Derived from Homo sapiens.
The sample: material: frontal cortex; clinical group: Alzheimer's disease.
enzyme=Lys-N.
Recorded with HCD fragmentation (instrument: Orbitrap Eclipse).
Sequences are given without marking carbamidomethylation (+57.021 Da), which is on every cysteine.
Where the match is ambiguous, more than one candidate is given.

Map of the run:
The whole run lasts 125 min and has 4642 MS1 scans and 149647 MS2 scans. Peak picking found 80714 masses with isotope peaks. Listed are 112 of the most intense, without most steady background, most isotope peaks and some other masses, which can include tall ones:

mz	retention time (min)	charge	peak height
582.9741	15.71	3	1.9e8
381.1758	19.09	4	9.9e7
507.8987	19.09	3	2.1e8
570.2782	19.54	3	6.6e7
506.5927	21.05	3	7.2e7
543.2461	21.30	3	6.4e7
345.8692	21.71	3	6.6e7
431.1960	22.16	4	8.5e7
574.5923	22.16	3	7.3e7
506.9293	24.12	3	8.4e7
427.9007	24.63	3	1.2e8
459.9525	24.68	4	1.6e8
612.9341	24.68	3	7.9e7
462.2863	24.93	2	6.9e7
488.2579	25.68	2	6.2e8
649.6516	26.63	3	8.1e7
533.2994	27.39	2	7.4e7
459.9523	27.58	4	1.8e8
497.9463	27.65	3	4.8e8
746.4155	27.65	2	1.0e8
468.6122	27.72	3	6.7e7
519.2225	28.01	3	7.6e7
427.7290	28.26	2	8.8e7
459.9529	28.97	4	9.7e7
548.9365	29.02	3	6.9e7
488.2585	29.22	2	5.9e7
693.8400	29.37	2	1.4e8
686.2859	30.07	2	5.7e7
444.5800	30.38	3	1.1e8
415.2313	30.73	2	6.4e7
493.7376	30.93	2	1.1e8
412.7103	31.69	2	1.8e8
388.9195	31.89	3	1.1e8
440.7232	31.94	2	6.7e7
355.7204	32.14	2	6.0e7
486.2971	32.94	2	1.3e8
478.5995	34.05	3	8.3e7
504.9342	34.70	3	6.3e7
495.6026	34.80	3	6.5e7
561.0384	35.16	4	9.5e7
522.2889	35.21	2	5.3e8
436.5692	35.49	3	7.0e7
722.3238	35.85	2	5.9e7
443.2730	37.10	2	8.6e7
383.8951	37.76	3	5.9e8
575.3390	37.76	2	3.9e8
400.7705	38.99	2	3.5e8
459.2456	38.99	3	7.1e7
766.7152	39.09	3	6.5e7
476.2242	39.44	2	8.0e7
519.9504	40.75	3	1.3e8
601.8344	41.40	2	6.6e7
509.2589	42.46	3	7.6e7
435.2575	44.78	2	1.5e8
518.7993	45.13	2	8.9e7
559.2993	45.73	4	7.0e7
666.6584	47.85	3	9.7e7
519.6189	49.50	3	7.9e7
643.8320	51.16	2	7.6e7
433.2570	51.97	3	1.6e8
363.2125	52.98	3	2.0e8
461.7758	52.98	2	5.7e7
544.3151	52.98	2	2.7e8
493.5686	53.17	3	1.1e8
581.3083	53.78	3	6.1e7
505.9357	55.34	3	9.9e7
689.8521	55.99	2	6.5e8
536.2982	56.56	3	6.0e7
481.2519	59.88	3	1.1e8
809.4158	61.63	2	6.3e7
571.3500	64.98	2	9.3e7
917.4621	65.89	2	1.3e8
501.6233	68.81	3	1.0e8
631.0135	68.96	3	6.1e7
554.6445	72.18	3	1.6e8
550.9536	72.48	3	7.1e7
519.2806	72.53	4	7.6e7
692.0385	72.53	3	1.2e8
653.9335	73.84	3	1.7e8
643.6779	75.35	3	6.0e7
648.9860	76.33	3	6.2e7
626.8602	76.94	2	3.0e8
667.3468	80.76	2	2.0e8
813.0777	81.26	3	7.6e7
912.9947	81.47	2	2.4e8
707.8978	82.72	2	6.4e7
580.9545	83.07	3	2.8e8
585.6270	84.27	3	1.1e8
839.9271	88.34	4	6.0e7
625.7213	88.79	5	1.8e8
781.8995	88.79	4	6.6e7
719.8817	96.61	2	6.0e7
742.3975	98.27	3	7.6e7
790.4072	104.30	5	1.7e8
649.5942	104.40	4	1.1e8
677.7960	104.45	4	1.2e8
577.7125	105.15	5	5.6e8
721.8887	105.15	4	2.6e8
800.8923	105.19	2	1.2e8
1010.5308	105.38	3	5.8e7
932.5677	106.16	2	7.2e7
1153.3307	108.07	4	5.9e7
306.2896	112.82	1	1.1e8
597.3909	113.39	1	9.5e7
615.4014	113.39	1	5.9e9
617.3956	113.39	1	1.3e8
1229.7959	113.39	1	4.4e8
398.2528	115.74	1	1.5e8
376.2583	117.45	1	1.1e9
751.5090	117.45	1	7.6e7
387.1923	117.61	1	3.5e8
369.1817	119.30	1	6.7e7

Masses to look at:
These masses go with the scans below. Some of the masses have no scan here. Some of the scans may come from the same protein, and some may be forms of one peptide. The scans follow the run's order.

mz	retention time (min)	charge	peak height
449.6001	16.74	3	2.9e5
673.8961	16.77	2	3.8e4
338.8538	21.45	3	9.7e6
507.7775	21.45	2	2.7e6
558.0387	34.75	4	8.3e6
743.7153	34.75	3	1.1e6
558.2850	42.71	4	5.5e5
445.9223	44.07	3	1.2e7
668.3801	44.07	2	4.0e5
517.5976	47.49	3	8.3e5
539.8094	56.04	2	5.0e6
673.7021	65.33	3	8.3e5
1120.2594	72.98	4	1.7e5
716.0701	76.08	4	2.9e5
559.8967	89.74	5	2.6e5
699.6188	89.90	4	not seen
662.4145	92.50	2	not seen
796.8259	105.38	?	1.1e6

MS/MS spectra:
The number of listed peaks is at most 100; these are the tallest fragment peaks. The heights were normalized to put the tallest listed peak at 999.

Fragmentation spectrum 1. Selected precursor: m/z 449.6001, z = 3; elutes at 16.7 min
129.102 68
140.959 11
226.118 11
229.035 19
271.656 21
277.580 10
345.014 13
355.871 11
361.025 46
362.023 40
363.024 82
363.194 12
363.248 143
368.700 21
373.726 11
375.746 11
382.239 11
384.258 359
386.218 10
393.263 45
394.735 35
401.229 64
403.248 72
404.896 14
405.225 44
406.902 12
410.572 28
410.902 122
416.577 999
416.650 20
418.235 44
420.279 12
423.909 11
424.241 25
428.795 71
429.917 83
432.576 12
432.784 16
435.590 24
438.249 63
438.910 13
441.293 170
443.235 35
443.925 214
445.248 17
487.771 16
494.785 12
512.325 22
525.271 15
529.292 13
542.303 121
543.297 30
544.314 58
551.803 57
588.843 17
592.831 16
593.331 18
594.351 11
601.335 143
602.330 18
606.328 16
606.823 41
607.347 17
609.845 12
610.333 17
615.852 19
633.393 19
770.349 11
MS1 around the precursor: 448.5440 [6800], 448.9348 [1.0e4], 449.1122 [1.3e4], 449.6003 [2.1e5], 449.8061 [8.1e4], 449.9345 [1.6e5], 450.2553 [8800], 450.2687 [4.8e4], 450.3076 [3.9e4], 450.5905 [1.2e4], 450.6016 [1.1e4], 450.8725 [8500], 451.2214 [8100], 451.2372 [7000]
Identified fragments: 226.118: b2-NH3+, 271.656: y6++, 394.735: b6-NH3++, 403.248: b6++, 406.902: y11+++, 418.235: y8++, 443.925: p-NH3+++, 445.248: y5+, 487.771: y9-NH3++, 512.325: b4+, 525.271: y6-NH3+, 542.303: y6+, 544.314: y10-NH3++, 601.335: y11-NH3++, 609.845: y11++
Possible sequences:
#1 KNIRHRPGGGRV (prob. 0.90)
Protein: Microtubule-associated protein 2 (MAP2, P11137)

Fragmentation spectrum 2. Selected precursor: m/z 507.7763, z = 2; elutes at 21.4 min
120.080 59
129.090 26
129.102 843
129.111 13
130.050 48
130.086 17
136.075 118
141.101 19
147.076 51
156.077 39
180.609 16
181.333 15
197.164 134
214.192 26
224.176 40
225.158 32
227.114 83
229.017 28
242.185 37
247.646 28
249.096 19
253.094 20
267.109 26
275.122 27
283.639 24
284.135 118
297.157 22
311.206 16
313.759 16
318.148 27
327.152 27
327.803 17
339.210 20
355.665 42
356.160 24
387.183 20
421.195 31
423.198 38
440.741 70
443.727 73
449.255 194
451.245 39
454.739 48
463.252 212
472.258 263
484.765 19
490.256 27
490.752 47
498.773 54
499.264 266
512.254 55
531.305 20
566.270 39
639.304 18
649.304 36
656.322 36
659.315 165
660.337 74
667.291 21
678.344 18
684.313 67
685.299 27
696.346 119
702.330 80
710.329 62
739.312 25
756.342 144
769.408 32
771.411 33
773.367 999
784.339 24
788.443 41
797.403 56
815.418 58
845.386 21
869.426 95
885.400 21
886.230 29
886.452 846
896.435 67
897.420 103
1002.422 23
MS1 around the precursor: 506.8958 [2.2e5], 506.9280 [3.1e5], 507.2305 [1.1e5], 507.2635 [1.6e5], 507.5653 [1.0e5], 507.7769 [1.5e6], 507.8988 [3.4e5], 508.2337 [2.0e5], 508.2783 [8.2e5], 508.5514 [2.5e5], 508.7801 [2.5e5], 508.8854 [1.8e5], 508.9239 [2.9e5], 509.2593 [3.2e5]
Identified fragments: 120.080: imm F, 214.192: a2+, 224.176: b2-H2O+, 225.158: b2-NH3+, 227.114: y2+, 242.185: b2+, 249.096: EH-H2O internal, 267.109: EH internal, 356.160: y3+, 387.183: y6++, 443.727: y7++, 454.739: b7-NH3++, 463.252: b7++, 498.773: p-H2O++, 499.264: p-NH3++, 512.254: y4+, 531.305: LNFR internal, 659.315: y5+, 756.342: y6-NH3+, 771.411: b6-NH3+, 773.367: y6+, 788.443: b6+, 869.426: y7-NH3+, 886.452: y7+
Possible sequences:
#1 KLNFREHA (prob. 0.99)
Protein: Microtubule-associated protein 2 (MAP2, P11137)

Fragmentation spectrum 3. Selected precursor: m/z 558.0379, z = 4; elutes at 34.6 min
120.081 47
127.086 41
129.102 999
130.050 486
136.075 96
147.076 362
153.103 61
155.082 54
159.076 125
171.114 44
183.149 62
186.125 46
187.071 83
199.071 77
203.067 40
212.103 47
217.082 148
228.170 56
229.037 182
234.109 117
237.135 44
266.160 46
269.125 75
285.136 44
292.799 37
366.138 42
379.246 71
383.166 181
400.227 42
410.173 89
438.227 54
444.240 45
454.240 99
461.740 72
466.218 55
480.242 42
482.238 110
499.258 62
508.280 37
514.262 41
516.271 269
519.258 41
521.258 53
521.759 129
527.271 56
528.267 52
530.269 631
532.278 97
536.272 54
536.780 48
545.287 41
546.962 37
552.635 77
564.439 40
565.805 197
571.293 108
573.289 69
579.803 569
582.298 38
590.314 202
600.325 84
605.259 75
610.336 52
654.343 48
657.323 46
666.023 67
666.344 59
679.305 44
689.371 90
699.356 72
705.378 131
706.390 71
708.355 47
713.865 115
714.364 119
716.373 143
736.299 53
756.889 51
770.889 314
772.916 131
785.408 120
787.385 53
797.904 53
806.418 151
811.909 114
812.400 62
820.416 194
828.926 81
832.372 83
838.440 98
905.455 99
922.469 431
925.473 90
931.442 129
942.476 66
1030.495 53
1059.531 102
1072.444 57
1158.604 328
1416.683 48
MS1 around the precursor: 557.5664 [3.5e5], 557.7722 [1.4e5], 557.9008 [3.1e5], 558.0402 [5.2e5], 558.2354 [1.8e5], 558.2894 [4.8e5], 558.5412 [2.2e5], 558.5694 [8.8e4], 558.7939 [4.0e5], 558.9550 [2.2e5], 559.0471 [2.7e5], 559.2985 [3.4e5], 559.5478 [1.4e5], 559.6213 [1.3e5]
Identified fragments: 127.086: PG-CO internal, 130.050: y1-NH3+, 147.076: y1+, 155.082: PG internal, 203.067: DS internal, 212.103: PGG internal, 217.082: y2-NH3+, 228.170: b2+, 234.109: y2+, 237.135: HV internal, 269.125: PGGG internal, 383.166: PGGGN internal, 438.227: b13+++, 461.740: b9++, 482.238: PGGGNV internal, 514.262: b16+++, 521.258: b10-H2O++, 521.759: b10-NH3++, 527.271: y11-H2O++, 530.269: b10++, 536.272: y11++, 571.293: b11-NH3++, 573.289: y5-NH3+, 579.803: b11++, 590.314: y5+, 600.325: b6+, 654.343: y13++, 666.023: b20+++, 689.371: y6+, 713.865: b15++, 714.364: b7+, 770.889: b16++, 785.408: b8+, 806.418: y16-H2O++, 811.909: b17-NH3++, 820.416: b17++, 905.455: b9-NH3+, 922.469: b9+, 1059.531: b10+, 1158.604: b11+
Possible sequences:
#1 KVGSLDNAHHVPGGGNVKIDSQ (prob. 0.99)
Protein: Microtubule-associated protein 2 (MAP2, P11137)

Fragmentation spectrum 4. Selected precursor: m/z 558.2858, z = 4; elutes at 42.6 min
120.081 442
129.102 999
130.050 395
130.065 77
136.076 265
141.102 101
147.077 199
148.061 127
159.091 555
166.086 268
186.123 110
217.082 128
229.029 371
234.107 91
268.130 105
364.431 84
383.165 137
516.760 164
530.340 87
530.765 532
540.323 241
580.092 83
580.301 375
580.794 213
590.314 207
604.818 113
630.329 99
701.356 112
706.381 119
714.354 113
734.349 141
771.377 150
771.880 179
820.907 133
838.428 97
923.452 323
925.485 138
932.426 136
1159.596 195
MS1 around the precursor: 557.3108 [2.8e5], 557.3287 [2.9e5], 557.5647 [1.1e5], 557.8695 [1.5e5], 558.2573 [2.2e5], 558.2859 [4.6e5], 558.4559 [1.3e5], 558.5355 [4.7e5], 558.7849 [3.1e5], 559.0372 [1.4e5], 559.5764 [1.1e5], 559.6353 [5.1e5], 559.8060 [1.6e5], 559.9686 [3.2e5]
Against scan 3, this peptide measures about 0.99 Da heavier. The peaks in common include scan 3's y1+, y2+ and y5+. Shifted by that mass, divided by the ion's charge: that scan's b9+ to 923.452, b10++ to 530.765, b11+ to 1159.596, b11++ to 580.301, b15++ to 714.354.
Identified fragments: 130.050: y1-NH3+, 147.077: y1+, 217.082: y2-NH3+, 234.107: y2+, 383.165: PGGGN internal, 530.765: b10++, 580.301: b11++, 590.314: y5+, 701.356: y21+++, 714.354: b15++, 771.377: b16++, 771.880: b16++ 13C, 820.907: b17++, 923.452: b9+, 1159.596: b11+
Possible sequences:
#1 KVGSLDN[Deamidated]AHHVPGGGNVKIDSQ (prob. 0.80)
#2 another sequence or form (prob. 0.20)
Protein: Microtubule-associated protein 2 (MAP2, P11137), if the peptide is right

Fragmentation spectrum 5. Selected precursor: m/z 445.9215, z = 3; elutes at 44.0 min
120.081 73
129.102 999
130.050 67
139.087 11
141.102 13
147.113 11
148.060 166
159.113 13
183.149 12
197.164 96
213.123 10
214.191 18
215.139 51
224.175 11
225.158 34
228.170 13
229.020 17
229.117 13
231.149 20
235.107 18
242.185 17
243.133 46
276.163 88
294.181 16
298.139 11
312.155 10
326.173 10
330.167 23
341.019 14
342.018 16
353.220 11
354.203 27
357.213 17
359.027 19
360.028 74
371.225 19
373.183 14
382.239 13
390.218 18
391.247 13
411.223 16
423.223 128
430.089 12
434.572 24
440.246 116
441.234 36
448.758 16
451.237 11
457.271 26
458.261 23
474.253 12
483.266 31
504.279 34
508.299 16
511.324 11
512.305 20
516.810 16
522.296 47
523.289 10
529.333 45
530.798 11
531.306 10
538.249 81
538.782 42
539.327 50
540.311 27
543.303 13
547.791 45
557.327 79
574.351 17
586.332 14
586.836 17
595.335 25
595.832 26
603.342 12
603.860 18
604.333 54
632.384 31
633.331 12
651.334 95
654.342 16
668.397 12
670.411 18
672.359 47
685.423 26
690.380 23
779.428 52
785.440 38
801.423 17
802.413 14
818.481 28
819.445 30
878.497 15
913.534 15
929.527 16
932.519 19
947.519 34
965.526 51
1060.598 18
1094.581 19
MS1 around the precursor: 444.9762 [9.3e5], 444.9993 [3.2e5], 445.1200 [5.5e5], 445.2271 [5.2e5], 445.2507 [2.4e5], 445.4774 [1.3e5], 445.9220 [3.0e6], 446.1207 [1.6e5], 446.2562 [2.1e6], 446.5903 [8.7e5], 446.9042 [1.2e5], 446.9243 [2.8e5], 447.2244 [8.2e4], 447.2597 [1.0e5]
Identified fragments: 120.081: imm F, 130.050: y1-H2O+, 148.060: y1+, 214.191: a2+, 215.139: IE-CO internal, 224.175: b2-H2O+, 225.158: b2-NH3+, 228.170: VK internal, 229.117: LD internal, 242.185: b2+, 243.133: IE internal, 312.155: IES-H2O internal, 326.173: y5++, 330.167: IES internal, 353.220: b3-H2O+, 354.203: b3-NH3+, 357.213: KLD internal, 371.225: b3+, 390.218: y6++, 391.247: b7-NH3++, 423.223: y3+, 440.246: p-NH3+++, 441.234: b4-NH3+, 448.758: b8-NH3++, 457.271: b8++, 458.261: b4+, 483.266: y8++, 504.279: KLDF internal, 522.296: b9-NH3++, 529.333: a5+, 530.798: b9++, 538.249: y4+, 538.782: y9-H2O++, 539.327: b5-H2O+, 547.791: y9++, 557.327: b5+, 586.332: b10-NH3++, 586.836: b10-NH3++ 13C, 595.335: y10-H2O++, 595.832: y10-H2O++ 13C, 604.333: y10++, 633.331: y5-H2O+, 651.334: y5+, 668.397: b6-NH3+, 685.423: b6+, 779.428: y6+, 878.497: y7+, 913.534: b8+, 947.519: y8-H2O+, 965.526: y8+, 1060.598: b9+, 1094.581: y9+
Possible sequences:
#1 KIESVKLDFKE (prob. 0.99)
Protein: Microtubule-associated protein 2 (MAP2, P11137)

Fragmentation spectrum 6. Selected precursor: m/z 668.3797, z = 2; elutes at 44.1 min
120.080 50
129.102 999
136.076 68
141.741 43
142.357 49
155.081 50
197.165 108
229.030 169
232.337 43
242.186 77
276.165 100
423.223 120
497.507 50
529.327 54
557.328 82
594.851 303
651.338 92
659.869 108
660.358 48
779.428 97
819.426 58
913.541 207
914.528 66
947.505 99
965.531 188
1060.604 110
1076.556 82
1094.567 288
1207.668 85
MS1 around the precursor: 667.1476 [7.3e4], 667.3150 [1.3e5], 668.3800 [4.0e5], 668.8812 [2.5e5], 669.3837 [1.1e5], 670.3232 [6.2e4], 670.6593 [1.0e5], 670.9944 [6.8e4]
Same neutral mass as scan 5, at another charge and at about the same time. Shared peaks include scan 5's b5+, b8+, b9+, y3+, y5+, y6+, y8+ and y9+.
Identified fragments: 120.080: imm F, 242.186: b2+, 423.223: y3+, 557.328: b5+, 594.851: b10++, 651.338: y5+, 659.869: p-NH3++, 779.428: y6+, 913.541: b8+, 947.505: y8-H2O+, 965.531: y8+, 1060.604: b9+, 1076.556: y9-H2O+, 1094.567: y9+, 1207.668: y10+
Possible sequences:
#1 KIESVKLDFKE (prob. 0.99)
Protein: Microtubule-associated protein 2 (MAP2, P11137)

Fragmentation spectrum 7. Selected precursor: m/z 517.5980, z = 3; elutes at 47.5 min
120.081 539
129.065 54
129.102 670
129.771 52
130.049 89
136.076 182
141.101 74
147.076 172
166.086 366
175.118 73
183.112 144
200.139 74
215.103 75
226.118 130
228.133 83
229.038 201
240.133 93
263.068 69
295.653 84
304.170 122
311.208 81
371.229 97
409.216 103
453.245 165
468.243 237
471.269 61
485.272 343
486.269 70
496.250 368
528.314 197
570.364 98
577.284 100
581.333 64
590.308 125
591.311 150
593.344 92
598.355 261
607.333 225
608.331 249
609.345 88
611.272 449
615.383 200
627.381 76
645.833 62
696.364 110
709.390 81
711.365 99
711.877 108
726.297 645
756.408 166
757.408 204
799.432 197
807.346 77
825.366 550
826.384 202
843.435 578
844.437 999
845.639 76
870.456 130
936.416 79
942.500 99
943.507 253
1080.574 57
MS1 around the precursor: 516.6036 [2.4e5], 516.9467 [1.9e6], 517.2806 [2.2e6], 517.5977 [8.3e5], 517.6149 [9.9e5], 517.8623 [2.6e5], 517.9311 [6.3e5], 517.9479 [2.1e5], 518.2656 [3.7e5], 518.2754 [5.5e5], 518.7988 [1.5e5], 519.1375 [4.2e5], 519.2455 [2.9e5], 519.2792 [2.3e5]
Identified fragments: 136.076: imm Y, 175.118: y1+, 240.133: b2-H2O+, 371.229: b3+, 409.216: y3+, 468.243: b4-NH3+, 485.272: b4+, 496.250: y4+, 581.333: b5-NH3+, 598.355: b5+, 611.272: y5+, 709.390: b6-NH3+, 726.297: y6+, 807.346: y7-H2O+, 825.366: y7+, 936.416: y8-NH3+
Possible sequences:
#1 KELNIQVDDSYAR (prob. 0.99)
Protein: 1-phosphatidylinositol 4,5-bisphosphate phosphodiesterase delta-1 (PLCD1, P51178)

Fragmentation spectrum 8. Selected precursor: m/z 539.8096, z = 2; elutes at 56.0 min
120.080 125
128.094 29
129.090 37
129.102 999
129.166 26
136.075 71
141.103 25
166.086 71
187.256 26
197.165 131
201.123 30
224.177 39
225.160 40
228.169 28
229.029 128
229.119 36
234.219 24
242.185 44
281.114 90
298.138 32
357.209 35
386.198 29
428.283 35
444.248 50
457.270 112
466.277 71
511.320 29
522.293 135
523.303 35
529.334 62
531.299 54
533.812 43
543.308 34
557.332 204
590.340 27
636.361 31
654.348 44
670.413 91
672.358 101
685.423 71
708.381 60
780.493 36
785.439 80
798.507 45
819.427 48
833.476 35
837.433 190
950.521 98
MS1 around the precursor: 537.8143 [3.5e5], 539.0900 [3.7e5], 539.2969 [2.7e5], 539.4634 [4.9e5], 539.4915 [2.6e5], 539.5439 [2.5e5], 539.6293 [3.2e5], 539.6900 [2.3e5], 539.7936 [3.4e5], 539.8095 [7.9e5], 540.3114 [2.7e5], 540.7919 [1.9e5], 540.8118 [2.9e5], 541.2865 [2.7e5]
Relative to scan 5, this peptide measures about 257.14 Da lighter. Shared peaks include that scan's b2+, b5+, b6+ and b8++. Shifted by that mass: that scan's y3+ to 166.086 (y1+ here), y4+ to 281.114 (y2+ here), y6+ to 522.293 (y4+ here), y9+ to 837.433 (y7+ here).
Identified fragments: 120.080: imm F, 166.086: y1+, 224.177: b2-H2O+, 225.160: b2-NH3+, 242.185: b2+, 281.114: y2+, 428.283: SVKL internal, 457.270: b8++, 522.293: y4+, 529.334: a5+, 531.299: p-NH3++, 557.332: b5+, 685.423: b6+, 780.493: b7-H2O+, 798.507: b7+, 819.427: y7-H2O+, 837.433: y7+, 950.521: y8+
Possible sequences:
#1 KIESVKLDF (prob. 0.99)
Protein: Microtubule-associated protein 2 (MAP2, P11137)

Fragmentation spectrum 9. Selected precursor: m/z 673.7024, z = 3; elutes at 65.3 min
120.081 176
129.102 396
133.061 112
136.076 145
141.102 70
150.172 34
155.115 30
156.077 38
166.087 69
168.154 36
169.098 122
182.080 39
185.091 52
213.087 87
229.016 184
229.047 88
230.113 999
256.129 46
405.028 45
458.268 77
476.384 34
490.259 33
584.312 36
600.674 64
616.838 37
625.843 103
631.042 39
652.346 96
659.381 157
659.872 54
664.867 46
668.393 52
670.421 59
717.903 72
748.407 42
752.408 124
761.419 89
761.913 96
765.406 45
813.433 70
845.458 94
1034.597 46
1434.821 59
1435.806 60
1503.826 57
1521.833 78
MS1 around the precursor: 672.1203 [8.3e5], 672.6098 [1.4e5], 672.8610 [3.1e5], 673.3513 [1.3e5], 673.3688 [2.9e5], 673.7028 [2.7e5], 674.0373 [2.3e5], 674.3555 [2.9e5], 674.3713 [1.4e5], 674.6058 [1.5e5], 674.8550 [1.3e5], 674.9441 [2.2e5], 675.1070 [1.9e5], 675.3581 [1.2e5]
Identified fragments: 133.061: y1+, 136.076: imm Y, 141.102: PA-CO internal, 169.098: PA internal, 185.091: SP internal, 213.087: y2-NH3+, 230.113: y2+, 256.129: ASP internal, 584.312: y6+, 616.838: b11-H2O++, 625.843: b11++, 717.903: b13++, 752.408: b14-H2O++, 761.419: b14++, 845.458: b16++, 1034.597: b9+, 1434.821: b13+, 1503.826: b14-H2O+, 1521.833: b14+
Possible sequences:
#1 KSIYTRSVVESIASPAVPN picked at isotope +1 (prob. 0.90)
Protein: Serine/threonine-protein kinase PAK 3 (PAK3, O75914)

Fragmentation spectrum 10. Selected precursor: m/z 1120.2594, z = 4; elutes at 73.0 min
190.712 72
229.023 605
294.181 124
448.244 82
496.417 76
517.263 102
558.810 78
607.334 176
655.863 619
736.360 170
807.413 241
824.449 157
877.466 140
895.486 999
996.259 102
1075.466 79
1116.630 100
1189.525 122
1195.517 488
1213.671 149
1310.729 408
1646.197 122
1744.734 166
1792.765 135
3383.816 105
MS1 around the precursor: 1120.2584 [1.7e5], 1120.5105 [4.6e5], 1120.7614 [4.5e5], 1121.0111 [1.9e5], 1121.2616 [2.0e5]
Identified fragments: 294.181: PPV internal, 448.244: b9++, 517.263: b5+, 558.810: y10++, 607.334: y11++, 655.863: y12++, 736.360: y6+, 807.413: y7+, 824.449: b8+, 877.466: b9-H2O+, 895.486: b9+, 1116.630: y10+, 1213.671: y11+, 1310.729: y12+
Possible sequences:
#1 KTASEPPLAPPVSEEEDEEEEEEEDENEPPPVIAPRPEHT (prob. 0.60)
#2 another sequence or form (prob. 0.40)
Protein: Serine/threonine-protein kinase PAK 3 (PAK3, O75914), if the peptide is right

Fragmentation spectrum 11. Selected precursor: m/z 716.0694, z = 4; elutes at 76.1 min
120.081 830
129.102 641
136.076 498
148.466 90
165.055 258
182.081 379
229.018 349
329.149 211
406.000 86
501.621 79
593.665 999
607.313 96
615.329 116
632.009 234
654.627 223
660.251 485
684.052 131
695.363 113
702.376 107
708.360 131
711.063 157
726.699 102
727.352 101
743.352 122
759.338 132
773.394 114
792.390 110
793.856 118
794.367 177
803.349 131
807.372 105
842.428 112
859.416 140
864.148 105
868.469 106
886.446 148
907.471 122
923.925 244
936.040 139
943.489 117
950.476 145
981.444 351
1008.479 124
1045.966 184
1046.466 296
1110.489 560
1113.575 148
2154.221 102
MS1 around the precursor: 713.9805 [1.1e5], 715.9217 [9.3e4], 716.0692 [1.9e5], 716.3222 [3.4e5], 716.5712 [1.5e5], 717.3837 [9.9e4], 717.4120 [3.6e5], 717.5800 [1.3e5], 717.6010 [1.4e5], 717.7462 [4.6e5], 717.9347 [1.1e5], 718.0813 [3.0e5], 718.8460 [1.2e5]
Identified fragments: 120.081: imm F, 136.076: imm Y, 182.081: y1+, 329.149: y2+, 654.627: b16+++, 684.052: y22++++, 759.338: b12++, 793.856: b13-H2O++, 859.416: b14++, 923.925: b15++, 981.444: b16++, 1045.966: b17++, 1046.466: b17++ 13C, 1110.489: b18++
Possible sequences:
#1 KIFRECDHSQTDSLEDEEIEAFY (prob. 0.90)
Protein: 1-phosphatidylinositol 4,5-bisphosphate phosphodiesterase delta-1 (PLCD1, P51178)

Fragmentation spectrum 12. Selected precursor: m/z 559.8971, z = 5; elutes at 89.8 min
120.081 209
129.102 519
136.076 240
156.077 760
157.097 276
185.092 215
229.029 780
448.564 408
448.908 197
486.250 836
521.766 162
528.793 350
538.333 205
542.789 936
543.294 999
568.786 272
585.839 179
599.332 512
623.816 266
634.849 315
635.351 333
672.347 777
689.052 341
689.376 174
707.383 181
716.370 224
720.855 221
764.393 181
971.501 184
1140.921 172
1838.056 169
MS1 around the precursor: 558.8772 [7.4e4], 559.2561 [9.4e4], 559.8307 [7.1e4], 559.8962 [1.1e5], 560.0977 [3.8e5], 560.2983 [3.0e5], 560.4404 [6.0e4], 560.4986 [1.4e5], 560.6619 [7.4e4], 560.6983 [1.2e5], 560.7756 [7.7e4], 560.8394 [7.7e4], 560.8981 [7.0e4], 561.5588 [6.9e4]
Identified fragments: 156.077: y1+, 157.097: PS-CO internal, 185.092: PS internal, 448.564: y12+++, 486.250: b8++, 538.333: y5+, 542.789: b9++, 543.294: b9++ 13C, 599.332: b10++, 623.816: y11++, 634.849: b11++, 635.351: b11++ 13C, 672.347: y12++, 764.393: y14++, 971.501: b8+
Possible sequences:
#1 KDQRNTLDLIAPSPADAQHWVLGLH (prob. 0.90)
Protein: 1-phosphatidylinositol 4,5-bisphosphate phosphodiesterase delta-1 (PLCD1, P51178)

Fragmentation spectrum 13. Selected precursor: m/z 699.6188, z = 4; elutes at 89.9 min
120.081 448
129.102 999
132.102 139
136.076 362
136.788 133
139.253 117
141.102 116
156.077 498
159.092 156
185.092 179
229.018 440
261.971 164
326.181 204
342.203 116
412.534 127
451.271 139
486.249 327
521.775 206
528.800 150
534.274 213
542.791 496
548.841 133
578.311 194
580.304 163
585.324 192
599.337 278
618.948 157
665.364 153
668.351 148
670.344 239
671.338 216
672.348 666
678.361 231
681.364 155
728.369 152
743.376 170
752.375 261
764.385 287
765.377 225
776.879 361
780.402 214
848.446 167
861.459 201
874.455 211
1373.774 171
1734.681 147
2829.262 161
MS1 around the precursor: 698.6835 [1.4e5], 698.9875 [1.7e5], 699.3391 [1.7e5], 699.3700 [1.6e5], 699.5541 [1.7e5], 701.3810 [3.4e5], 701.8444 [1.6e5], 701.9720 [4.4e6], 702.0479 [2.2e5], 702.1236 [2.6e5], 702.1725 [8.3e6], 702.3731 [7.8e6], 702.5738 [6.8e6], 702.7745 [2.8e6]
Same neutral mass as scan 12, at another charge and at about the same time. The peaks in common include scan 12's b8++, b9++, b10++, y1+, y12++ and y14++.
Identified fragments: 156.077: y1+, 159.092: imm W, 326.181: y3+, 342.203: LDL internal, 486.249: b8++, 534.274: b9-NH3++, 542.791: b9++, 599.337: b10++, 672.348: y12++, 743.376: b6+, 764.385: y14++, 861.459: y7+
Possible sequences:
#1 KDQRNTLDLIAPSPADAQHWVLGLH (prob. 0.90)
Protein: 1-phosphatidylinositol 4,5-bisphosphate phosphodiesterase delta-1 (PLCD1, P51178)

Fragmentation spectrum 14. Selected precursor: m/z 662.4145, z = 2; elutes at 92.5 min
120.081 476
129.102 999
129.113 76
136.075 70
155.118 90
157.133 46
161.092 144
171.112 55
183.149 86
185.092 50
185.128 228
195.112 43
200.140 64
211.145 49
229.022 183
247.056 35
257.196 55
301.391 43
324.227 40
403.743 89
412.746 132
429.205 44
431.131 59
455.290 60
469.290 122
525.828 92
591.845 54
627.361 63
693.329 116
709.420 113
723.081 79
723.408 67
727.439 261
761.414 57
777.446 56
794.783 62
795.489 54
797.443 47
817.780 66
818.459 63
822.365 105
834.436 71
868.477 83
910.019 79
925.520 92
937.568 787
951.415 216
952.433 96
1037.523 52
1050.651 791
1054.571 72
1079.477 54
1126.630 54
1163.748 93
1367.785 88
Identified fragments: 161.092: y2+, 324.227: PLI internal, 403.743: b8-H2O++, 412.746: b8++, 469.290: b9++, 525.828: b10++, 709.420: b7-H2O+, 727.439: b7+, 937.568: b9+, 1050.651: b10+, 1163.748: b11+
Possible sequences:
#1 KPLSSLTPLIIAA (prob. 0.90)
Protein: Serine/threonine-protein kinase PAK 3 (PAK3, O75914)

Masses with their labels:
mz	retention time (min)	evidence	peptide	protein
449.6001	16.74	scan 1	KNIRHRPGGGRV	MAP2
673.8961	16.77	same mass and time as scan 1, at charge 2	KNIRHRPGGGRV	MAP2
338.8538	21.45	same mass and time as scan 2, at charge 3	KLNFREHA	MAP2
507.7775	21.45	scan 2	KLNFREHA	MAP2
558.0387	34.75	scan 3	KVGSLDNAHHVPGGGNVKIDSQ	MAP2
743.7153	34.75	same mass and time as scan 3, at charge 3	KVGSLDNAHHVPGGGNVKIDSQ	MAP2
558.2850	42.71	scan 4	KVGSLDN[Deamidated]AHHVPGGGNVKIDSQ (uncertain)	MAP2, if the peptide is right
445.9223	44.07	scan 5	KIESVKLDFKE	MAP2
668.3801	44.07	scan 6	KIESVKLDFKE	MAP2
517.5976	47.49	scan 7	KELNIQVDDSYAR	PLCD1
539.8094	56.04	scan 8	KIESVKLDF	MAP2
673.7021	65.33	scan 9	KSIYTRSVVESIASPAVPN picked at isotope +1	PAK3
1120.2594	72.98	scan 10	KTASEPPLAPPVSEEEDEEEEEEEDENEPPPVIAPRPEHT (uncertain)	PAK3, if the peptide is right
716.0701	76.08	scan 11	KIFRECDHSQTDSLEDEEIEAFY	PLCD1
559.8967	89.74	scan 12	KDQRNTLDLIAPSPADAQHWVLGLH	PLCD1
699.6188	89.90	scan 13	KDQRNTLDLIAPSPADAQHWVLGLH	PLCD1
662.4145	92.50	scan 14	KPLSSLTPLIIAA	PAK3
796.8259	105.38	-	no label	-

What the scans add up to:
- Scans 1, 2, 3, 5, 6 and 8: 5 peptides of Microtubule-associated protein 2 (MAP2, P11137). These scans cover residues 1712-1734 and 1739-1768 of its 1827 residues. Scan 4 may belong here too.
- Scans 7, 11, 12 and 13: 3 peptides of 1-phosphatidylinositol 4,5-bisphosphate phosphodiesterase delta-1 (PLCD1, P51178). These scans cover residues 102-126 and 170-205 of its 756 residues.
- Scans 9 and 14: 2 peptides of Serine/threonine-protein kinase PAK 3 (PAK3, O75914). These scans cover residues 214-232 and 538-550 of its 559 residues. Scan 10 may belong here too.